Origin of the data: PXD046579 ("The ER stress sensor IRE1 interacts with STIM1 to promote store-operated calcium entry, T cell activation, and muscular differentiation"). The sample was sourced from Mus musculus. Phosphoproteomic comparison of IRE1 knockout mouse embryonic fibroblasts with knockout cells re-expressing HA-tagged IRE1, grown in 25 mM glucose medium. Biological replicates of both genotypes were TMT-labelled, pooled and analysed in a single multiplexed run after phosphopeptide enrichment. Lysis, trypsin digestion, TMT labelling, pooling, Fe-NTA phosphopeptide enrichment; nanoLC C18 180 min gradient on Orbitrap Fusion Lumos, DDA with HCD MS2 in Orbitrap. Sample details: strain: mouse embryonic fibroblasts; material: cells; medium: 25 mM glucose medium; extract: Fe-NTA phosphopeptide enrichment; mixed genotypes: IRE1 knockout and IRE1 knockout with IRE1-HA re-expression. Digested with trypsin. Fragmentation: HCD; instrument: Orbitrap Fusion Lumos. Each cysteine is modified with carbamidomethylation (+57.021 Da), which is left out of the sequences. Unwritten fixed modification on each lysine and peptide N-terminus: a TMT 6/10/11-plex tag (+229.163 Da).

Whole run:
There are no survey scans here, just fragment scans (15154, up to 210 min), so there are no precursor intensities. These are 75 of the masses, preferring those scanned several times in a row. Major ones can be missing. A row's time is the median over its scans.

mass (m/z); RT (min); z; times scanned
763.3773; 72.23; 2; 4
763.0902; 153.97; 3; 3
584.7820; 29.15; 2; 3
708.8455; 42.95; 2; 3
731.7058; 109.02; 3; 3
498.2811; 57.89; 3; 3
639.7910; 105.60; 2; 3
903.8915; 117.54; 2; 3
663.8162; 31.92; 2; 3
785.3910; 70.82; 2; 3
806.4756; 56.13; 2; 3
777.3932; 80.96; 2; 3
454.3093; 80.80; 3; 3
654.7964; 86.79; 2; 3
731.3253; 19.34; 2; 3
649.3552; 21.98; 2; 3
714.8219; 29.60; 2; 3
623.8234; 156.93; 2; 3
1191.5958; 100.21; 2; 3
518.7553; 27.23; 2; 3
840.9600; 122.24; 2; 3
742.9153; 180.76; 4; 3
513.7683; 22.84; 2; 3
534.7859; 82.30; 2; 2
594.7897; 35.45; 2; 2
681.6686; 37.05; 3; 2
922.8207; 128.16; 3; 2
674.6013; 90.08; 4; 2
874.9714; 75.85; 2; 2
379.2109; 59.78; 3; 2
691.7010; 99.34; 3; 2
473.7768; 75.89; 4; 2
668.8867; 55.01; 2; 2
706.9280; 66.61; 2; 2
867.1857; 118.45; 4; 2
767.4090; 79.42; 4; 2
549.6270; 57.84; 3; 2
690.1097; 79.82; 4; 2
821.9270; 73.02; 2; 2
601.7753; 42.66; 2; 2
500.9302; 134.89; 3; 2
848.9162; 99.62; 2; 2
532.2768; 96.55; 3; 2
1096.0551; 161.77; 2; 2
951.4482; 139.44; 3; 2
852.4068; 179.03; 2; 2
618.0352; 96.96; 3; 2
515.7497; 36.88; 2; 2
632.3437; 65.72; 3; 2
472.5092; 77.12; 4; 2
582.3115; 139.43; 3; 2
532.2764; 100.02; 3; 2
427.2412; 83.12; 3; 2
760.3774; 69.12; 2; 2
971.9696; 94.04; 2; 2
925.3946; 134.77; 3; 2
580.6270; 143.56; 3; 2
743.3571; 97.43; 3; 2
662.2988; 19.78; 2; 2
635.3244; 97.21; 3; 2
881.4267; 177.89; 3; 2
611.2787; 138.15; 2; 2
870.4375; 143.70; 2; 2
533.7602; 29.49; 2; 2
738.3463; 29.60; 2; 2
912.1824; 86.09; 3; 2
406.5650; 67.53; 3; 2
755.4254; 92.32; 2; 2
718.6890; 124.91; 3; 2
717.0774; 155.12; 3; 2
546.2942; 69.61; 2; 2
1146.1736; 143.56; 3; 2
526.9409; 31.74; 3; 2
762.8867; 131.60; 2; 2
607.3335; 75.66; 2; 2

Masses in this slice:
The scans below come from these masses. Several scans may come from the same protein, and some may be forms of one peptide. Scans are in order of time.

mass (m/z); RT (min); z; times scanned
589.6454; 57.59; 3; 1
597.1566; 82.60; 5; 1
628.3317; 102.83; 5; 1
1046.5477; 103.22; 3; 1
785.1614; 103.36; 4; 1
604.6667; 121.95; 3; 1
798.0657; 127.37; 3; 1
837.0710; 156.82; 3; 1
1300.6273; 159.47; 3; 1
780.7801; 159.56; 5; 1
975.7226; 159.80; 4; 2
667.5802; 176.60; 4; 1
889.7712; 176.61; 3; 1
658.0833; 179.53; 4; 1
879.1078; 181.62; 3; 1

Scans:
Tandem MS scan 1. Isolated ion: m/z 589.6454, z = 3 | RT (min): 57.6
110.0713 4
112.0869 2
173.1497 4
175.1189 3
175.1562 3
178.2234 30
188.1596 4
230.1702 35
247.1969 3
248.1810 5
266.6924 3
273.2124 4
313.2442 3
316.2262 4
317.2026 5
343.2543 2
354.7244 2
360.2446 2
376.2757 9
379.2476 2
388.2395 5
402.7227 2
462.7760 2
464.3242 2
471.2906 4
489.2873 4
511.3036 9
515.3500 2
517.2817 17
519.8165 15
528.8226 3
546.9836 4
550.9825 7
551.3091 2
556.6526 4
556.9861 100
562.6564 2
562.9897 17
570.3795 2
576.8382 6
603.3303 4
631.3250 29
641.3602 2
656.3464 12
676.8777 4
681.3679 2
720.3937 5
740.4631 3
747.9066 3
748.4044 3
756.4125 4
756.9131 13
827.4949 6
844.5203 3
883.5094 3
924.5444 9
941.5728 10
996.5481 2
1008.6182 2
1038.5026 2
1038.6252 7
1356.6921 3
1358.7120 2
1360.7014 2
Suggested sequence: SAENPPSGS(ph)VRK
Probability: 0.90
Lower-ranked matches: SAENPPS(ph)GSVRK, probability 0.05
The peaks do not settle the modification site.
Protein: Mortality factor 4-like protein 2 (Morf4l2, Q9R0Q4)
Marked peaks under the best match:
110.0713 4 unknown
112.0869 2 immonium R-NH3
173.1497 4 unknown
175.1189 3 unknown
175.1562 3 unknown
178.2234 30 unknown
188.1596 4 unknown
230.1702 35 tag ion
247.1969 3 unknown
248.1810 5 unknown
266.6924 3 y2++
273.2124 4 unknown
313.2442 3 unknown
316.2262 4 y3++
317.2026 5 b1
343.2543 2 unknown
354.7244 2 unknown
360.2446 2 a2
376.2757 9 y1
379.2476 2 y5-H3PO4++
388.2395 5 b2
402.7227 2 unknown
462.7760 2 unknown
464.3242 2 unknown
471.2906 4 y7-H3PO4++
489.2873 4 a3
511.3036 9 unknown
515.3500 2 y2-NH3
517.2817 17 b3
519.8165 15 y8-H3PO4++
528.8226 3 unknown
546.9836 4 unknown
550.9825 7 unknown
551.3091 2 unknown
556.6526 4 unknown
556.9861 100 p-H3PO4+++
562.6564 2 unknown
562.9897 17 unknown
570.3795 2 unknown
576.8382 6 y9-H3PO4++
603.3303 4 a4
631.3250 29 b4
641.3602 2 y10-H3PO4++
656.3464 12 unknown
676.8777 4 y11-H3PO4++
681.3679 2 unknown
720.3937 5 unknown
740.4631 3 unknown
747.9066 3 unknown
748.4044 3 unknown
756.4125 4 unknown
756.9131 13 unknown
827.4949 6 unknown
844.5203 3 y6-H3PO4
883.5094 3 unknown
924.5444 9 unknown
941.5728 10 y7-H3PO4
996.5481 2 unknown
1008.6182 2 unknown
1038.5026 2 b9-H3PO4
1038.6252 7 y8-H3PO4
1356.6921 3 unknown
1358.7120 2 unknown
1360.7014 2 unknown

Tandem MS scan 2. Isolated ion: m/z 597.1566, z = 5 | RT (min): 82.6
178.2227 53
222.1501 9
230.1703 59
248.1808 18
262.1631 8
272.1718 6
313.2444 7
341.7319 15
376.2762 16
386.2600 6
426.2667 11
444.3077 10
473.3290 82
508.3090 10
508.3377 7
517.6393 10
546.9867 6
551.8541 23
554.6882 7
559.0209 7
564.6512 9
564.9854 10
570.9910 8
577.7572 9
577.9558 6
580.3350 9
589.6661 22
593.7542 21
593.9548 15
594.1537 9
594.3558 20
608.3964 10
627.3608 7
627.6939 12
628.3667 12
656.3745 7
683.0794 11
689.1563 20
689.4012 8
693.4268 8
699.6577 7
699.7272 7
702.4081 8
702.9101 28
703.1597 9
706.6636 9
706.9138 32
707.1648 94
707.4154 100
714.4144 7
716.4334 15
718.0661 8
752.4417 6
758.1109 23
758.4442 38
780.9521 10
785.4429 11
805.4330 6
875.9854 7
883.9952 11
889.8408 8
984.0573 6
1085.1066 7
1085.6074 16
Suggested sequence: GRPAVPEKQESELSQGKPK
Probability: 0.99
Protein: Transmembrane protein 131 (Tmem131, O70472)
Marked peaks:
178.2227 53 unknown
222.1501 9 b2++
230.1703 59 tag ion
248.1808 18 unknown
262.1631 8 b3-NH3++
272.1718 6 unknown
313.2444 7 unknown
341.7319 15 unknown
376.2762 16 y1
386.2600 6 unknown
426.2667 11 b2-NH3
444.3077 10 y4++
473.3290 82 y2
508.3090 10 unknown
508.3377 7 y5++
517.6393 10 b10+++
546.9867 6 unknown
551.8541 23 y6++
554.6882 7 unknown
559.0209 7 unknown
564.6512 9 unknown
564.9854 10 unknown
570.9910 8 unknown
577.7572 9 unknown
577.9558 6 unknown
580.3350 9 unknown
589.6661 22 b12+++
593.7542 21 p-NH3^5
593.9548 15 p-NH3^5 iso1
594.1537 9 p-NH3^5 iso2
594.3558 20 b4-NH3
608.3964 10 y7++
627.3608 7 b13+++
627.6939 12 b13+++ iso1
628.3667 12 unknown
656.3745 7 b14+++
683.0794 11 unknown
689.1563 20 unknown
689.4012 8 unknown
693.4268 8 b5-NH3
699.6577 7 unknown
699.7272 7 unknown
702.4081 8 unknown
702.9101 28 unknown
703.1597 9 unknown
706.6636 9 unknown
706.9138 32 unknown
707.1648 94 unknown
707.4154 100 unknown
714.4144 7 unknown
716.4334 15 y9++
718.0661 8 b16+++
752.4417 6 unknown
758.1109 23 y14+++
758.4442 38 y14+++ iso1
780.9521 10 y10++
785.4429 11 unknown
805.4330 6 unknown
875.9854 7 unknown
883.9952 11 b12++
889.8408 8 unknown
984.0573 6 b14++
1085.1066 7 unknown
1085.6074 16 unknown

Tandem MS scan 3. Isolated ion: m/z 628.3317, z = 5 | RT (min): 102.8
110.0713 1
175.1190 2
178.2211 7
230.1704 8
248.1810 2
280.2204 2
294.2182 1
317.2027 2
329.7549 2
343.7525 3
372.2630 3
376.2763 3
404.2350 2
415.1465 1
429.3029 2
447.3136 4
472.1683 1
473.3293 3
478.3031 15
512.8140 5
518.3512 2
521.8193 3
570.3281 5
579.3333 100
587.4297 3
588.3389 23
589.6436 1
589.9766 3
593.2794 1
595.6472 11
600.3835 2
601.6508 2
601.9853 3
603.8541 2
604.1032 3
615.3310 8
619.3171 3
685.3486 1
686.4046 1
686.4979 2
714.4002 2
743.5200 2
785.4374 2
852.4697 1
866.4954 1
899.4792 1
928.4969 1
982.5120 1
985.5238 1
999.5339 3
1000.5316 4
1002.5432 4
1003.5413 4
Suggested sequence: SSPNVANQPPSPGGKGPYTS(ph)GTAAK
Probability: 0.40
Lower-ranked matches: SSPNVANQPPSPGGKGPYT(ph)SGTAAK, probability 0.20; SSPNVANQPPS(ph)PGGKGPYTSGTAAK, probability 0.15; SSPNVANQPPSPGGKGPYTSGT(ph)AAK, probability 0.10; none of these, probability 0.15
The peaks do not settle the modification site.
Protein: Afadin (Afdn, Q9QZQ1)
Marked peaks under the best match:
110.0713 1 unknown
175.1190 2 unknown
178.2211 7 unknown
230.1704 8 tag ion
248.1810 2 unknown
280.2204 2 unknown
294.2182 1 unknown
317.2027 2 b1
329.7549 2 unknown
343.7525 3 unknown
372.2630 3 unknown
376.2763 3 y1
404.2350 2 b2
415.1465 1 unknown
429.3029 2 y2-H2O
447.3136 4 y2
472.1683 1 unknown
473.3293 3 unknown
478.3031 15 unknown
512.8140 5 unknown
518.3512 2 y3
521.8193 3 unknown
570.3281 5 unknown
579.3333 100 unknown
587.4297 3 unknown
588.3389 23 unknown
589.6436 1 unknown
589.9766 3 unknown
593.2794 1 unknown
595.6472 11 unknown
600.3835 2 unknown
601.6508 2 unknown
601.9853 3 unknown
603.8541 2 unknown
604.1032 3 unknown
615.3310 8 b4
619.3171 3 unknown
685.3486 1 unknown
686.4046 1 a5
686.4979 2 unknown
714.4002 2 b5
743.5200 2 unknown
785.4374 2 b6
852.4697 1 unknown
866.4954 1 y14-H3PO4++
899.4792 1 b7
928.4969 1 unknown
982.5120 1 unknown
985.5238 1 unknown
999.5339 3 unknown
1000.5316 4 unknown
1002.5432 4 unknown
1003.5413 4 unknown

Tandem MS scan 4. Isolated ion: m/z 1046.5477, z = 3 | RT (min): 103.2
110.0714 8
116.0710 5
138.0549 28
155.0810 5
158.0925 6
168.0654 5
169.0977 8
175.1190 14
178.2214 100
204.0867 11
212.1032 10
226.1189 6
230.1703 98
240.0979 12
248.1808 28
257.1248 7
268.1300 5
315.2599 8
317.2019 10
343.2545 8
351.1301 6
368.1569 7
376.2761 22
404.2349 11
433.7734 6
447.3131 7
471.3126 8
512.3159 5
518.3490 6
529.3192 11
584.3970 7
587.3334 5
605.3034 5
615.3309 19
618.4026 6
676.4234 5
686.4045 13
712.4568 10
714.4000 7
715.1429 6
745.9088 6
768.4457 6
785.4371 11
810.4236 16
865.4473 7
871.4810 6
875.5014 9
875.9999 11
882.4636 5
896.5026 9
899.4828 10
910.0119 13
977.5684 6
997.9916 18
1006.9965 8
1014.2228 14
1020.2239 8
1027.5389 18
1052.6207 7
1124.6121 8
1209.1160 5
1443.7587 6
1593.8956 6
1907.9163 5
Suggested sequence: SSPNVANQPPS(ph)PGGKGPYTSGTAAK
Probability: 0.98
Protein: Afadin (Afdn, Q9QZQ1)
Marked peaks:
110.0714 8 unknown
116.0710 5 unknown
138.0549 28 unknown
155.0810 5 unknown
158.0925 6 unknown
168.0654 5 unknown
169.0977 8 unknown
175.1190 14 unknown
178.2214 100 unknown
204.0867 11 unknown
212.1032 10 internal PGG
226.1189 6 unknown
230.1703 98 tag ion
240.0979 12 unknown
248.1808 28 unknown
257.1248 7 unknown
268.1300 5 unknown
315.2599 8 unknown
317.2019 10 b1
343.2545 8 unknown
351.1301 6 unknown
368.1569 7 unknown
376.2761 22 y1
404.2349 11 b2
433.7734 6 unknown
447.3131 7 y2
471.3126 8 unknown
512.3159 5 unknown
518.3490 6 y3
529.3192 11 unknown
584.3970 7 unknown
587.3334 5 a4
605.3034 5 unknown
615.3309 19 b4
618.4026 6 unknown
676.4234 5 y5
686.4045 13 a5
712.4568 10 unknown
714.4000 7 b5
715.1429 6 unknown
745.9088 6 unknown
768.4457 6 unknown
785.4371 11 b6
810.4236 16 unknown
865.4473 7 unknown
871.4810 6 a7
875.5014 9 y14++
875.9999 11 y14++ iso1
882.4636 5 unknown
896.5026 9 unknown
899.4828 10 b7
910.0119 13 y15-H3PO4++
977.5684 6 unknown
997.9916 18 unknown
1006.9965 8 unknown
1014.2228 14 unknown
1020.2239 8 unknown
1027.5389 18 b8
1052.6207 7 unknown
1124.6121 8 unknown
1209.1160 5 unknown
1443.7587 6 unknown
1593.8956 6 unknown
1907.9163 5 unknown

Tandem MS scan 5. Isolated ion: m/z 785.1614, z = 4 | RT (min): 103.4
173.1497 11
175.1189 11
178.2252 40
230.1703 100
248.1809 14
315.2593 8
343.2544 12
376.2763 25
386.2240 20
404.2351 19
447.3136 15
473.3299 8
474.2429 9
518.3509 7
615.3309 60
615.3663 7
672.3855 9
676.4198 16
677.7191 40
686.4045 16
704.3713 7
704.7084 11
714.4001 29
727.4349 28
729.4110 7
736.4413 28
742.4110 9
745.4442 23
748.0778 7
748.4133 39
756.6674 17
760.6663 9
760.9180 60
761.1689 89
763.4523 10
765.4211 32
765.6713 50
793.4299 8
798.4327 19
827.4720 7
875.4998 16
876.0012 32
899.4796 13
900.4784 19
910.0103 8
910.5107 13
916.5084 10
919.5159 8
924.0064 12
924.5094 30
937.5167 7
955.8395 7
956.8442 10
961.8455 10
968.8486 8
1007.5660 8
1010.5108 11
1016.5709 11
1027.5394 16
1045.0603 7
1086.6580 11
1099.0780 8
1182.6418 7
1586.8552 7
The same neutral mass as scan 4, in a different charge state and at about the same time. Recurring here: that scan's b5, b7, b8, y1, y2, y3, y5 and y14++.
Suggested sequence: SSPNVANQPPS(ph)PGGKGPYTSGTAAK
Probability: 0.95
Protein: Afadin (Afdn, Q9QZQ1)
Marked peaks:
173.1497 11 unknown
175.1189 11 unknown
178.2252 40 unknown
230.1703 100 tag ion
248.1809 14 unknown
315.2593 8 unknown
343.2544 12 unknown
376.2763 25 y1
386.2240 20 b2-H2O
404.2351 19 b2
447.3136 15 y2
473.3299 8 unknown
474.2429 9 unknown
518.3509 7 y3
615.3309 60 b4
615.3663 7 unknown
672.3855 9 unknown
676.4198 16 y5
677.7191 40 unknown
686.4045 16 a5
704.3713 7 y17+++
704.7084 11 y17+++ iso1
714.4001 29 b5
727.4349 28 unknown
729.4110 7 unknown
736.4413 28 unknown
742.4110 9 unknown
745.4442 23 y6-H2O
748.0778 7 unknown
748.4133 39 unknown
756.6674 17 unknown
760.6663 9 p-H3PO4++++
760.9180 60 unknown
761.1689 89 unknown
763.4523 10 y6
765.4211 32 unknown
765.6713 50 unknown
793.4299 8 unknown
798.4327 19 unknown
827.4720 7 unknown
875.4998 16 y14++
876.0012 32 y14++ iso1
899.4796 13 b7
900.4784 19 unknown
910.0103 8 y15-H3PO4++
910.5107 13 y15-H3PO4++ iso1
916.5084 10 unknown
919.5159 8 unknown
924.0064 12 unknown
924.5094 30 unknown
937.5167 7 unknown
955.8395 7 unknown
956.8442 10 unknown
961.8455 10 unknown
968.8486 8 unknown
1007.5660 8 unknown
1010.5108 11 b8-NH3
1016.5709 11 unknown
1027.5394 16 b8
1045.0603 7 unknown
1086.6580 11 unknown
1099.0780 8 unknown
1182.6418 7 unknown
1586.8552 7 unknown

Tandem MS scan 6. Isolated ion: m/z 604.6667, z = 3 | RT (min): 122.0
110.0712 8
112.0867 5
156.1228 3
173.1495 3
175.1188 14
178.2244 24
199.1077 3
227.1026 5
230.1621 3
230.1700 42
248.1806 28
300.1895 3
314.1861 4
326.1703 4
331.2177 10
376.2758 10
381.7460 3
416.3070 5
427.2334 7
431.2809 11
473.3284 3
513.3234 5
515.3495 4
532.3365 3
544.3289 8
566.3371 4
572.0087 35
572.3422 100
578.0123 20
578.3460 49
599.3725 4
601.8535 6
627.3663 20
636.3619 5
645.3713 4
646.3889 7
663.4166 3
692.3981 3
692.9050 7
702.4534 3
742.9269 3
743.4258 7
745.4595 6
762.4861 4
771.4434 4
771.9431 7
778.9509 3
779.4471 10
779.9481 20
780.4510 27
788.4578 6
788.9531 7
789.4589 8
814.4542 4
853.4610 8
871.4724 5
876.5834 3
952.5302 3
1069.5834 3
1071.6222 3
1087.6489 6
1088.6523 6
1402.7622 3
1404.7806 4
Suggested sequence: TIS(ph)NPEVVMKR
Probability: 0.99
Protein: Afadin (Afdn, Q9QZQ1)
Marked peaks:
110.0712 8 unknown
112.0867 5 immonium R-NH3
156.1228 3 unknown
173.1495 3 unknown
175.1188 14 y1
178.2244 24 unknown
199.1077 3 unknown
227.1026 5 unknown
230.1621 3 unknown
230.1700 42 tag ion
248.1806 28 unknown
300.1895 3 unknown
314.1861 4 unknown
326.1703 4 internal PEV
331.2177 10 b1
376.2758 10 unknown
381.7460 3 y4++
416.3070 5 a2
427.2334 7 unknown
431.2809 11 y5++
473.3284 3 unknown
513.3234 5 b3-H3PO4
515.3495 4 y2-NH3
532.3365 3 unknown
544.3289 8 y7++
566.3371 4 unknown
572.0087 35 p-H3PO4+++
572.3422 100 unknown
578.0123 20 unknown
578.3460 49 unknown
599.3725 4 unknown
601.8535 6 unknown
627.3663 20 b4-H3PO4
636.3619 5 unknown
645.3713 4 unknown
646.3889 7 y3-NH3
663.4166 3 y3
692.3981 3 y10-H3PO4++
692.9050 7 unknown
702.4534 3 unknown
742.9269 3 unknown
743.4258 7 unknown
745.4595 6 y4-NH3
762.4861 4 y4
771.4434 4 unknown
771.9431 7 unknown
778.9509 3 unknown
779.4471 10 unknown
779.9481 20 unknown
780.4510 27 unknown
788.4578 6 unknown
788.9531 7 unknown
789.4589 8 unknown
814.4542 4 unknown
853.4610 8 b6-H3PO4
871.4724 5 unknown
876.5834 3 unknown
952.5302 3 b7-H3PO4
1069.5834 3 unknown
1071.6222 3 unknown
1087.6489 6 y7
1088.6523 6 y7 iso1
1402.7622 3 unknown
1404.7806 4 unknown

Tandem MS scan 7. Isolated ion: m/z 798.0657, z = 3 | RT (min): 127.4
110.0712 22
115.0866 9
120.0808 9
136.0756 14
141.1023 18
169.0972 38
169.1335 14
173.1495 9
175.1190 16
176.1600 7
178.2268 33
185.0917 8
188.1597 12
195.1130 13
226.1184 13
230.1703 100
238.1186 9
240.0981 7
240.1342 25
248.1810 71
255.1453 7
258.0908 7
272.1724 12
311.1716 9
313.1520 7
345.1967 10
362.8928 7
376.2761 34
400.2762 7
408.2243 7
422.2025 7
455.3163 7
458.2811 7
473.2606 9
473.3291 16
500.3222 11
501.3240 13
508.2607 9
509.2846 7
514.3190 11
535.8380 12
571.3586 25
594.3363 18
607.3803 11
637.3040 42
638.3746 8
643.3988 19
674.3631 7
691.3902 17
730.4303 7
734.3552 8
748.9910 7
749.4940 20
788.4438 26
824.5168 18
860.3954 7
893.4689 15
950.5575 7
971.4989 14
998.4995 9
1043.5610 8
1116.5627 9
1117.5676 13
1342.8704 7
Suggested sequence: DYEPPSLSSAPCAPPPPPQR
Probability: 0.85
Lower-ranked matches: none of these, probability 0.15
Protein: Afadin (Afdn, Q9QZQ1)
Marked peaks:
110.0712 22 unknown
115.0866 9 unknown
120.0808 9 unknown
136.0756 14 immonium Y
141.1023 18 unknown
169.0972 38 unknown
169.1335 14 unknown
173.1495 9 unknown
175.1190 16 y1
176.1600 7 unknown
178.2268 33 unknown
185.0917 8 unknown
188.1597 12 unknown
195.1130 13 unknown
226.1184 13 unknown
230.1703 100 tag ion
238.1186 9 unknown
240.0981 7 unknown
240.1342 25 unknown
248.1810 71 unknown
255.1453 7 unknown
258.0908 7 unknown
272.1724 12 unknown
311.1716 9 unknown
313.1520 7 unknown
345.1967 10 b1
362.8928 7 unknown
376.2761 34 unknown
400.2762 7 unknown
408.2243 7 unknown
422.2025 7 unknown
455.3163 7 unknown
458.2811 7 unknown
473.2606 9 unknown
473.3291 16 unknown
500.3222 11 unknown
501.3240 13 unknown
508.2607 9 b2
509.2846 7 unknown
514.3190 11 unknown
535.8380 12 unknown
571.3586 25 unknown
594.3363 18 y5
607.3803 11 unknown
637.3040 42 b3
638.3746 8 unknown
643.3988 19 unknown
674.3631 7 y6-NH3
691.3902 17 y6
730.4303 7 unknown
734.3552 8 b4
748.9910 7 unknown
749.4940 20 unknown
788.4438 26 y7
824.5168 18 unknown
860.3954 7 unknown
893.4689 15 unknown
950.5575 7 unknown
971.4989 14 unknown
998.4995 9 unknown
1043.5610 8 unknown
1116.5627 9 y10
1117.5676 13 unknown
1342.8704 7 unknown

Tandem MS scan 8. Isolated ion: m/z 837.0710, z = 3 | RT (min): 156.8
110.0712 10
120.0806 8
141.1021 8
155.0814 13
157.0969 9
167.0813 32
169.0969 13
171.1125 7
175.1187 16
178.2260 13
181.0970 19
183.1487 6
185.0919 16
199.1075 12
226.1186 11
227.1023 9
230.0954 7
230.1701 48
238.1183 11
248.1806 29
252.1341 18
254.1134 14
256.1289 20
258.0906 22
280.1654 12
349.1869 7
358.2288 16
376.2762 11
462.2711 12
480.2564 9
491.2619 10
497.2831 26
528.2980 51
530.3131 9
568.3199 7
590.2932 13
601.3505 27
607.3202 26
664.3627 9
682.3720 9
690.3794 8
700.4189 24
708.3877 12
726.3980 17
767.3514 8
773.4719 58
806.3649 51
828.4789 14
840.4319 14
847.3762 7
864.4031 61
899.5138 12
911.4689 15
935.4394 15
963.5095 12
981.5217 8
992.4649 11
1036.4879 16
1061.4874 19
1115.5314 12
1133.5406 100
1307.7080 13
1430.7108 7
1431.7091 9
Suggested sequence: QTS(ph)PTPASPSLPTAPCPFTSR
Probability: 0.80
Lower-ranked matches: QT(ph)SPTPASPSLPTAPCPFTSR, probability 0.15
The peaks do not settle the modification site.
Protein: Transmembrane protein 131 (Tmem131, O70472)
Marked peaks under the best match:
110.0712 10 unknown
120.0806 8 immonium F
141.1021 8 internal PA-CO
155.0814 13 unknown
157.0969 9 internal SP-CO
167.0813 32 internal SP-H2O
169.0969 13 internal PA
171.1125 7 internal PT-CO
175.1187 16 y1
178.2260 13 unknown
181.0970 19 internal PT-H2O
183.1487 6 unknown
185.0919 16 internal SP
199.1075 12 internal PT
226.1186 11 unknown
227.1023 9 unknown
230.0954 7 internal PC-CO
230.1701 48 tag ion
238.1183 11 internal PAS-H2O
248.1806 29 unknown
252.1341 18 unknown
254.1134 14 unknown
256.1289 20 internal PAS
258.0906 22 internal PC
280.1654 12 unknown
349.1869 7 unknown
358.2288 16 b1
376.2762 11 unknown
462.2711 12 unknown
480.2564 9 unknown
491.2619 10 unknown
497.2831 26 unknown
528.2980 51 b3-H3PO4
530.3131 9 unknown
568.3199 7 unknown
590.2932 13 y5-NH3
601.3505 27 unknown
607.3202 26 y5
664.3627 9 unknown
682.3720 9 unknown
690.3794 8 unknown
700.4189 24 unknown
708.3877 12 unknown
726.3980 17 b5-H3PO4
767.3514 8 y6
773.4719 58 unknown
806.3649 51 b5-H2O
828.4789 14 unknown
840.4319 14 unknown
847.3762 7 y7-NH3
864.4031 61 y7
899.5138 12 unknown
911.4689 15 unknown
935.4394 15 y8
963.5095 12 unknown
981.5217 8 b8-H3PO4
992.4649 11 b7
1036.4879 16 y9
1061.4874 19 b8-H2O
1115.5314 12 y10-H2O
1133.5406 100 y10
1307.7080 13 unknown
1430.7108 7 y13
1431.7091 9 y13 iso1

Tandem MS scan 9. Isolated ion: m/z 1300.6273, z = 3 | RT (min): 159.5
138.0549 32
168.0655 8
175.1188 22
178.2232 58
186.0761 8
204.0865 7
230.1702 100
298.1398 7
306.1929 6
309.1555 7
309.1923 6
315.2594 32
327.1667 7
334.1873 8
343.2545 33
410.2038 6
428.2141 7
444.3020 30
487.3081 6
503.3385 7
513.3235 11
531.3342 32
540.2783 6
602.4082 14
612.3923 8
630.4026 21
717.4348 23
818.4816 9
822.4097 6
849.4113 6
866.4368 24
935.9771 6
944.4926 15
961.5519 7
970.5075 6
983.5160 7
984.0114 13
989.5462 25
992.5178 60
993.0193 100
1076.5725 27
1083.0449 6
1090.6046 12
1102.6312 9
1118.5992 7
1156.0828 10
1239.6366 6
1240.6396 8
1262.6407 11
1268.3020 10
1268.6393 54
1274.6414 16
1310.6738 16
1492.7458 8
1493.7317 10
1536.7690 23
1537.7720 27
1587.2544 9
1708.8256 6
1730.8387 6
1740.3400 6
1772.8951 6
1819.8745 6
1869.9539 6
Suggested sequence: ITSVSTGNLCTEEQS(ph)PPPRPEAYPIPTQTYTR
Probability: 0.98
Protein: Afadin (Afdn, Q9QZQ1)
Marked peaks:
138.0549 32 unknown
168.0655 8 unknown
175.1188 22 y1
178.2232 58 unknown
186.0761 8 unknown
204.0865 7 unknown
230.1702 100 tag ion
298.1398 7 internal PEA
306.1929 6 unknown
309.1555 7 internal PTQ-H2O
309.1923 6 unknown
315.2594 32 a1
327.1667 7 internal PTQ
334.1873 8 unknown
343.2545 33 b1
410.2038 6 unknown
428.2141 7 internal PTQT
444.3020 30 b2
487.3081 6 unknown
503.3385 7 a3
513.3235 11 b3-H2O
531.3342 32 b3
540.2783 6 y4
602.4082 14 a4
612.3923 8 b4-H2O
630.4026 21 b4
717.4348 23 b5
818.4816 9 b6
822.4097 6 unknown
849.4113 6 y7-NH3
866.4368 24 y7
935.9771 6 unknown
944.4926 15 unknown
961.5519 7 a8
970.5075 6 unknown
983.5160 7 y17-H2O++
984.0114 13 y17-NH3++
989.5462 25 b8
992.5178 60 y17++
993.0193 100 y17++ iso1
1076.5725 27 y9
1083.0449 6 unknown
1090.6046 12 unknown
1102.6312 9 b9
1118.5992 7 unknown
1156.0828 10 unknown
1239.6366 6 y10
1240.6396 8 y10 iso1
1262.6407 11 unknown
1268.3020 10 unknown
1268.6393 54 unknown
1274.6414 16 unknown
1310.6738 16 y11
1492.7458 8 b12
1493.7317 10 unknown
1536.7690 23 y13
1537.7720 27 y13 iso1
1587.2544 9 unknown
1708.8256 6 unknown
1730.8387 6 unknown
1740.3400 6 unknown
1772.8951 6 y15-NH3
1819.8745 6 unknown
1869.9539 6 y16-NH3

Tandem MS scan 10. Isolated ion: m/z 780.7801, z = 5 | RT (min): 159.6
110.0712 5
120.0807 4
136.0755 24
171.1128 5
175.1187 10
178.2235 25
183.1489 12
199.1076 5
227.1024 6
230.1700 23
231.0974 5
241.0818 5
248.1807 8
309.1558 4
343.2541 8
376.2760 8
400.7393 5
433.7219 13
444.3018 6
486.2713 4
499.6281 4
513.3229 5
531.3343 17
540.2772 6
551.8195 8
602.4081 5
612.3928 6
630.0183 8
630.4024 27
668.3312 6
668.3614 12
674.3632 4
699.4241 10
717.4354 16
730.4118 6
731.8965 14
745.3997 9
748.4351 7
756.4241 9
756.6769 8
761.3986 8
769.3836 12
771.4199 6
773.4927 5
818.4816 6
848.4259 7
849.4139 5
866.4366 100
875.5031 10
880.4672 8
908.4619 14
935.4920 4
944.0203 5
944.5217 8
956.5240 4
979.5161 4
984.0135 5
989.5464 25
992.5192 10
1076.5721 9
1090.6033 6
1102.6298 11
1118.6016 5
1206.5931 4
Same neutral mass as scan 9, in a different charge state and at about the same time. Recurring here: scan 9's b6, b8, b9, y1, y4, y7, y9 and y17++.
Suggested sequence: ITSVSTGNLCTEEQS(ph)PPPRPEAYPIPTQTYTR
Probability: 0.85
Lower-ranked matches: ITSVSTGNLCT(ph)EEQSPPPRPEAYPIPTQTYTR, probability 0.15
The peaks do not settle the modification site.
Protein: Afadin (Afdn, Q9QZQ1)
Marked peaks under the best match:
110.0712 5 unknown
120.0807 4 unknown
136.0755 24 immonium Y
171.1128 5 internal PT-CO
175.1187 10 y1
178.2235 25 unknown
183.1489 12 unknown
199.1076 5 internal PT
227.1024 6 internal PE
230.1700 23 tag ion
231.0974 5 internal TE
241.0818 5 unknown
248.1807 8 unknown
309.1558 4 unknown
343.2541 8 b1
376.2760 8 unknown
400.7393 5 unknown
433.7219 13 y7++
444.3018 6 b2
486.2713 4 unknown
499.6281 4 unknown
513.3229 5 b3-H2O
531.3343 17 b3
540.2772 6 y4
551.8195 8 unknown
602.4081 5 a4
612.3928 6 b4-H2O
630.0183 8 unknown
630.4024 27 b4
668.3312 6 y5
668.3614 12 unknown
674.3632 4 internal PPPRPE
699.4241 10 b5-H2O
717.4354 16 b5
730.4118 6 unknown
731.8965 14 unknown
745.3997 9 unknown
748.4351 7 unknown
756.4241 9 unknown
756.6769 8 unknown
761.3986 8 unknown
769.3836 12 y6
771.4199 6 unknown
773.4927 5 unknown
818.4816 6 b6
848.4259 7 y7-H2O
849.4139 5 y7-NH3
866.4366 100 y7
875.5031 10 b7
880.4672 8 unknown
908.4619 14 unknown
935.4920 4 unknown
944.0203 5 unknown
944.5217 8 unknown
956.5240 4 unknown
979.5161 4 y8
984.0135 5 y17-NH3++
989.5464 25 b8
992.5192 10 y17++
1076.5721 9 y9
1090.6033 6 unknown
1102.6298 11 b9
1118.6016 5 unknown
1206.5931 4 unknown

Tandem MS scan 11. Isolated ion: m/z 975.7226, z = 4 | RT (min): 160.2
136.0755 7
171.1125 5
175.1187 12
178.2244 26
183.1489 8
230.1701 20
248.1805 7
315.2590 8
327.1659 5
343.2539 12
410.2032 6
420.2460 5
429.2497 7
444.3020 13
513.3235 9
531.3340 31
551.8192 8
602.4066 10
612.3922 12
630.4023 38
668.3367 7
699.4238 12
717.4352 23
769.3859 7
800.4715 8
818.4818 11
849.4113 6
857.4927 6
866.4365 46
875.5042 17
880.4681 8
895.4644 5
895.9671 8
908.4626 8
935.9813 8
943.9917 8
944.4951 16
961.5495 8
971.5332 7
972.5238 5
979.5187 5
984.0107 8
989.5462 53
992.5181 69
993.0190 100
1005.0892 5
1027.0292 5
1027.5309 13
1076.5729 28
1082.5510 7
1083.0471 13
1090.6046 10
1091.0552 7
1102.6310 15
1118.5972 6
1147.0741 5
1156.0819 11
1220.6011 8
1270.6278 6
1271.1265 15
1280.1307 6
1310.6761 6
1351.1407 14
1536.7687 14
Same neutral mass as scan 9, at another charge. The peaks in common include scan 9's b8, b9, y1, y7, y9, y11, y13 and y17++.
Suggested sequence: ITSVSTGNLCTEEQS(ph)PPPRPEAYPIPTQTYTR
Probability: 0.99
Protein: Afadin (Afdn, Q9QZQ1)
Marked peaks:
136.0755 7 immonium Y
171.1125 5 unknown
175.1187 12 y1
178.2244 26 unknown
183.1489 8 unknown
230.1701 20 tag ion
248.1805 7 unknown
315.2590 8 a1
327.1659 5 internal PTQ
343.2539 12 b1
410.2032 6 unknown
420.2460 5 unknown
429.2497 7 unknown
444.3020 13 b2
513.3235 9 b3-H2O
531.3340 31 b3
551.8192 8 unknown
602.4066 10 a4
612.3922 12 b4-H2O
630.4023 38 b4
668.3367 7 y5
699.4238 12 b5-H2O
717.4352 23 b5
769.3859 7 y6
800.4715 8 b6-H2O
818.4818 11 b6
849.4113 6 y7-NH3
857.4927 6 b7-H2O
866.4365 46 y7
875.5042 17 b7
880.4681 8 unknown
895.4644 5 y15++
895.9671 8 y15++ iso1
908.4626 8 unknown
935.9813 8 unknown
943.9917 8 y16++
944.4951 16 y16++ iso1
961.5495 8 a8
971.5332 7 b8-H2O
972.5238 5 b8-NH3
979.5187 5 y8
984.0107 8 y17-NH3++
989.5462 53 b8
992.5181 69 y17++
993.0190 100 y17++ iso1
1005.0892 5 unknown
1027.0292 5 y18-H3PO4++
1027.5309 13 y18-H3PO4++ iso1
1076.5729 28 y9
1082.5510 7 unknown
1083.0471 13 unknown
1090.6046 10 unknown
1091.0552 7 y19-H3PO4++
1102.6310 15 b9
1118.5972 6 unknown
1147.0741 5 unknown
1156.0819 11 unknown
1220.6011 8 unknown
1270.6278 6 y22-H3PO4++
1271.1265 15 y22-H3PO4++ iso1
1280.1307 6 unknown
1310.6761 6 y11
1351.1407 14 unknown
1536.7687 14 y13

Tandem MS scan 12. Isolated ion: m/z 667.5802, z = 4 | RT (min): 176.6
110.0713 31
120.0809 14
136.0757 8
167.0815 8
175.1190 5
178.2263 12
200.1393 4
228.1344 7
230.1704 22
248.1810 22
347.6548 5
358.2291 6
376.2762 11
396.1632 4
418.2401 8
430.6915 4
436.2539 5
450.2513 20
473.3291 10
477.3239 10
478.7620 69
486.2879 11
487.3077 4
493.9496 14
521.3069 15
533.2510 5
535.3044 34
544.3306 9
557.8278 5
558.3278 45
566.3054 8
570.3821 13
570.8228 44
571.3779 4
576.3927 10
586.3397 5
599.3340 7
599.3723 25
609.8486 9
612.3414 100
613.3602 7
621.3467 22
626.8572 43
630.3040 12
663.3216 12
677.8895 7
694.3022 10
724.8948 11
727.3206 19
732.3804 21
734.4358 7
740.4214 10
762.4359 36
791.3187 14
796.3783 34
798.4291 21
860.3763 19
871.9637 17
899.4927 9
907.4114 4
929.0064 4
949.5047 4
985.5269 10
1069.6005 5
Suggested sequence: QGAIYHGLATLLNQPS(ph)PM(ox)M(ox)QR
Probability: 0.99
Protein: Afadin (Afdn, Q9QZQ1)
Marked peaks:
110.0713 31 immonium H
120.0809 14 unknown
136.0757 8 immonium Y
167.0815 8 unknown
175.1190 5 y1
178.2263 12 unknown
200.1393 4 internal LN-CO
228.1344 7 internal LN
230.1704 22 tag ion
248.1810 22 unknown
347.6548 5 y5++
358.2291 6 b1
376.2762 11 unknown
396.1632 4 unknown
418.2401 8 unknown
430.6915 4 y7-H3PO4++
436.2539 5 unknown
450.2513 20 b6++
473.3291 10 unknown
477.3239 10 unknown
478.7620 69 b7++
486.2879 11 b3
487.3077 4 unknown
493.9496 14 unknown
521.3069 15 unknown
533.2510 5 y4-CH4SO
535.3044 34 b8++
544.3306 9 unknown
557.8278 5 unknown
558.3278 45 unknown
566.3054 8 unknown
570.3821 13 unknown
570.8228 44 b9++
571.3779 4 a4
576.3927 10 unknown
586.3397 5 unknown
599.3340 7 unknown
599.3723 25 b4
609.8486 9 unknown
612.3414 100 b10-H2O++
613.3602 7 unknown
621.3467 22 b10++
626.8572 43 unknown
630.3040 12 y5-CH4SO
663.3216 12 p-NH3++++
677.8895 7 b11++
694.3022 10 y5
724.8948 11 unknown
727.3206 19 unknown
732.3804 21 unknown
734.4358 7 b12++
740.4214 10 unknown
762.4359 36 b5
791.3187 14 unknown
796.3783 34 unknown
798.4291 21 unknown
860.3763 19 y7-H3PO4
871.9637 17 unknown
899.4927 9 b6
907.4114 4 unknown
929.0064 4 unknown
949.5047 4 unknown
985.5269 10 unknown
1069.6005 5 b8

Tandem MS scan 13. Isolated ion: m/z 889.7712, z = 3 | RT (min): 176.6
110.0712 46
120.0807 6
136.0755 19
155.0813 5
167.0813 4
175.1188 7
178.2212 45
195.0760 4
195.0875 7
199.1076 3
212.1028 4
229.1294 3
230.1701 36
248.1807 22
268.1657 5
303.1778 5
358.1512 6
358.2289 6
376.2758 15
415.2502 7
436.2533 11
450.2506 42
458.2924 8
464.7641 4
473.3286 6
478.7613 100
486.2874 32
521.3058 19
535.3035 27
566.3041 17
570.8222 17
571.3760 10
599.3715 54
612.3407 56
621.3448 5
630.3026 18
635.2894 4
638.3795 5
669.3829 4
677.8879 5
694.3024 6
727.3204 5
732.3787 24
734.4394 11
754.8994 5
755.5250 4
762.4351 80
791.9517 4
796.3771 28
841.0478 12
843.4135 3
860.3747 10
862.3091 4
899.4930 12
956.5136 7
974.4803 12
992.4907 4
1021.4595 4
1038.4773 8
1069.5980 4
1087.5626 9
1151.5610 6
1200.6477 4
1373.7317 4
The same neutral mass as scan 12, in a different charge state and at about the same time. The peaks in common include scan 12's b7++, b8, b8++, b9++, b10++, b11++, y1 and y5.
Suggested sequence: QGAIYHGLATLLNQPS(ph)PM(ox)M(ox)QR
Probability: 0.99
Protein: Afadin (Afdn, Q9QZQ1)
Marked peaks:
110.0712 46 immonium H
120.0807 6 unknown
136.0755 19 immonium Y
155.0813 5 unknown
167.0813 4 unknown
175.1188 7 y1
178.2212 45 unknown
195.0760 4 unknown
195.0875 7 internal HG
199.1076 3 unknown
212.1028 4 unknown
229.1294 3 unknown
230.1701 36 tag ion
248.1807 22 unknown
268.1657 5 unknown
303.1778 5 y2
358.1512 6 internal YHG
358.2289 6 b1
376.2758 15 unknown
415.2502 7 b2
436.2533 11 unknown
450.2506 42 b6++
458.2924 8 a3
464.7641 4 unknown
473.3286 6 unknown
478.7613 100 b7++
486.2874 32 b3
521.3058 19 unknown
535.3035 27 b8++
566.3041 17 unknown
570.8222 17 b9++
571.3760 10 a4
599.3715 54 b4
612.3407 56 b10-H2O++
621.3448 5 b10++
630.3026 18 y5-CH4SO
635.2894 4 unknown
638.3795 5 unknown
669.3829 4 unknown
677.8879 5 b11++
694.3024 6 y5
727.3204 5 unknown
732.3787 24 unknown
734.4394 11 a5
754.8994 5 unknown
755.5250 4 unknown
762.4351 80 b5
791.9517 4 unknown
796.3771 28 unknown
841.0478 12 unknown
843.4135 3 unknown
860.3747 10 y7-H3PO4
862.3091 4 unknown
899.4930 12 b6
956.5136 7 b7
974.4803 12 unknown
992.4907 4 unknown
1021.4595 4 unknown
1038.4773 8 unknown
1069.5980 4 b8
1087.5626 9 unknown
1151.5610 6 unknown
1200.6477 4 unknown
1373.7317 4 unknown

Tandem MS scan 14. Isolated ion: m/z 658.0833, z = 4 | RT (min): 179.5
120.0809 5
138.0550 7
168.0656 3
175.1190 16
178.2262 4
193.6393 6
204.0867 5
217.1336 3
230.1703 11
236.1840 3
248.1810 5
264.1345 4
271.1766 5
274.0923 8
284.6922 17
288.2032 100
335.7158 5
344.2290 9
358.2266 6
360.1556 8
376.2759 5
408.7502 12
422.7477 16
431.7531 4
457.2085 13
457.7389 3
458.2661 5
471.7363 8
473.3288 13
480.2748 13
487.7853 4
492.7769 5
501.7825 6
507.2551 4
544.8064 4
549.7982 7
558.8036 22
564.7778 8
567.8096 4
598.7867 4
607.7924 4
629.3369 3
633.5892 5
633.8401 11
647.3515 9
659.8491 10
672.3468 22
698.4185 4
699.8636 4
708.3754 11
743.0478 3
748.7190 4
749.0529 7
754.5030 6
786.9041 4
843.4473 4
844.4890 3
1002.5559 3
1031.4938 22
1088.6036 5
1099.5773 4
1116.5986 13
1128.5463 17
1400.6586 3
Suggested sequence: RLS(ph)FEASNPPFDVGRPFDLR
Probability: 0.99
Protein: Transmembrane protein 131 (Tmem131, O70472)
Marked peaks:
120.0809 5 immonium F
138.0550 7 unknown
168.0656 3 unknown
175.1190 16 y1
178.2262 4 unknown
193.6393 6 b1++
204.0867 5 unknown
217.1336 3 unknown
230.1703 11 tag ion
236.1840 3 unknown
248.1810 5 unknown
264.1345 4 unknown
271.1766 5 y2-NH3
274.0923 8 unknown
284.6922 17 b3-H3PO4++
288.2032 100 y2
335.7158 5 unknown
344.2290 9 unknown
358.2266 6 b4-H3PO4++
360.1556 8 internal PFD
376.2759 5 unknown
408.7502 12 unknown
422.7477 16 b5-H3PO4++
431.7531 4 unknown
457.2085 13 internal PPFD
457.7389 3 unknown
458.2661 5 b6-H3PO4++
471.7363 8 b5++
473.3288 13 unknown
480.2748 13 y8++
487.7853 4 unknown
492.7769 5 unknown
501.7825 6 b7-H3PO4++
507.2551 4 b6++
544.8064 4 unknown
549.7982 7 unknown
558.8036 22 b8-H3PO4++
564.7778 8 unknown
567.8096 4 unknown
598.7867 4 b8-H2O++
607.7924 4 b8++
629.3369 3 y5-H2O
633.5892 5 p-H3PO4++++
633.8401 11 p-H3PO4++++ iso1
647.3515 9 y5
659.8491 10 y11++
672.3468 22 internal PFDVGR
698.4185 4 unknown
699.8636 4 y12-NH3++
708.3754 11 y12++
743.0478 3 unknown
748.7190 4 unknown
749.0529 7 unknown
754.5030 6 unknown
786.9041 4 b12-H3PO4++
843.4473 4 y7-NH3
844.4890 3 b5-H3PO4
1002.5559 3 b7-H3PO4
1031.4938 22 unknown
1088.6036 5 unknown
1099.5773 4 unknown
1116.5986 13 b8-H3PO4
1128.5463 17 unknown
1400.6586 3 unknown

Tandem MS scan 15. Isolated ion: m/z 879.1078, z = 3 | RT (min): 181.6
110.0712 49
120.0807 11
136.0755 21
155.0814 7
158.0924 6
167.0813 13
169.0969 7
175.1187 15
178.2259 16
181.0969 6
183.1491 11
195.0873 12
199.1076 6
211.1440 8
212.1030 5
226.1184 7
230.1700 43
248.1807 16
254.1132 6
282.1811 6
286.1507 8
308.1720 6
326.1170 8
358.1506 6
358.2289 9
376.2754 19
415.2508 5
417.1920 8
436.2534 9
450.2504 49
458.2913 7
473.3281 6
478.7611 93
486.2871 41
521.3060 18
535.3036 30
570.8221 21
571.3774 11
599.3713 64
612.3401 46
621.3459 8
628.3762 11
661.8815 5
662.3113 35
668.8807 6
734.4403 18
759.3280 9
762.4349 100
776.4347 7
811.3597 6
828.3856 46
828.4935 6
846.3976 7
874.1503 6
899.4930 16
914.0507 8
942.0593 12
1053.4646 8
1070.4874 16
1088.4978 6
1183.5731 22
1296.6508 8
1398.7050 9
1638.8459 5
Compared with scan 12, the neutral mass is about 31.99 Da lighter. Recurring here: that scan's b5, b6, b6++, b7++, b8++, b9++, b10++ and y1. Shifted by that mass: that scan's y5 to 662.31.
Suggested sequence: QGAIYHGLATLLNQPS(ph)PMMQR
Probability: 0.99
Protein: Afadin (Afdn, Q9QZQ1)
Marked peaks:
110.0712 49 immonium H
120.0807 11 unknown
136.0755 21 immonium Y
155.0814 7 unknown
158.0924 6 y1-NH3
167.0813 13 unknown
169.0969 7 unknown
175.1187 15 y1
178.2259 16 unknown
181.0969 6 unknown
183.1491 11 unknown
195.0873 12 internal HG
199.1076 6 unknown
211.1440 8 unknown
212.1030 5 unknown
226.1184 7 internal QP
230.1700 43 tag ion
248.1807 16 unknown
254.1132 6 unknown
282.1811 6 unknown
286.1507 8 y2-NH3
308.1720 6 internal HGL
326.1170 8 unknown
358.1506 6 internal YHG
358.2289 9 b1
376.2754 19 unknown
415.2508 5 b2
417.1920 8 y3-NH3
436.2534 9 unknown
450.2504 49 b6++
458.2913 7 a3
473.3281 6 unknown
478.7611 93 b7++
486.2871 41 b3
521.3060 18 unknown
535.3036 30 b8++
570.8221 21 b9++
571.3774 11 a4
599.3713 64 b4
612.3401 46 b10-H2O++
621.3459 8 b10++
628.3762 11 unknown
661.8815 5 unknown
662.3113 35 y5
668.8807 6 b11-H2O++
734.4403 18 a5
759.3280 9 unknown
762.4349 100 b5
776.4347 7 unknown
811.3597 6 unknown
828.3856 46 y7-H3PO4
828.4935 6 unknown
846.3976 7 unknown
874.1503 6 unknown
899.4930 16 b6
914.0507 8 unknown
942.0593 12 unknown
1053.4646 8 unknown
1070.4874 16 y9-H3PO4
1088.4978 6 unknown
1183.5731 22 y10-H3PO4
1296.6508 8 y11-H3PO4
1398.7050 9 unknown
1638.8459 5 y15-H3PO4

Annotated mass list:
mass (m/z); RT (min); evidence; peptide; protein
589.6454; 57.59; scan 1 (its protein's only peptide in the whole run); SAENPPSGS(ph)VRK (site uncertain); Morf4l2 (rests on one peptide)
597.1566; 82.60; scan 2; GRPAVPEKQESELSQGKPK; Tmem131
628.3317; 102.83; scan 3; SSPNVANQPPSPGGKGPYTS(ph)GTAAK (site uncertain); Afdn
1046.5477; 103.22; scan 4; SSPNVANQPPS(ph)PGGKGPYTSGTAAK; Afdn
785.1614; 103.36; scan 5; SSPNVANQPPS(ph)PGGKGPYTSGTAAK; Afdn
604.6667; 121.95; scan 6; TIS(ph)NPEVVMKR; Afdn
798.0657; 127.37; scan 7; DYEPPSLSSAPCAPPPPPQR; Afdn
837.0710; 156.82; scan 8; QTS(ph)PTPASPSLPTAPCPFTSR (site uncertain); Tmem131
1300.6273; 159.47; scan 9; ITSVSTGNLCTEEQS(ph)PPPRPEAYPIPTQTYTR; Afdn
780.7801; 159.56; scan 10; ITSVSTGNLCTEEQS(ph)PPPRPEAYPIPTQTYTR (site uncertain); Afdn
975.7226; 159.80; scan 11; ITSVSTGNLCTEEQS(ph)PPPRPEAYPIPTQTYTR; Afdn
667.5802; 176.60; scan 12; QGAIYHGLATLLNQPS(ph)PM(ox)M(ox)QR; Afdn
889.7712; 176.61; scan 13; QGAIYHGLATLLNQPS(ph)PM(ox)M(ox)QR; Afdn
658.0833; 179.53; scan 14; RLS(ph)FEASNPPFDVGRPFDLR; Tmem131
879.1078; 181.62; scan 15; QGAIYHGLATLLNQPS(ph)PMMQR; Afdn

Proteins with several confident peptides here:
- Scans 2, 8 and 14: 3 peptides of Transmembrane protein 131 (Tmem131, O70472). These scans cover residues 1151-1170, 1444-1462 and 1594-1614 of its 1877 residues.
- Scans 3, 4, 5, 6, 7, 9, 10, 11, 12, 13 and 15: 5 peptides of Afadin (Afdn, Q9QZQ1). These scans cover residues 214-224, 1092-1112, 1172-1228 and 1689-1708 of its 1820 residues.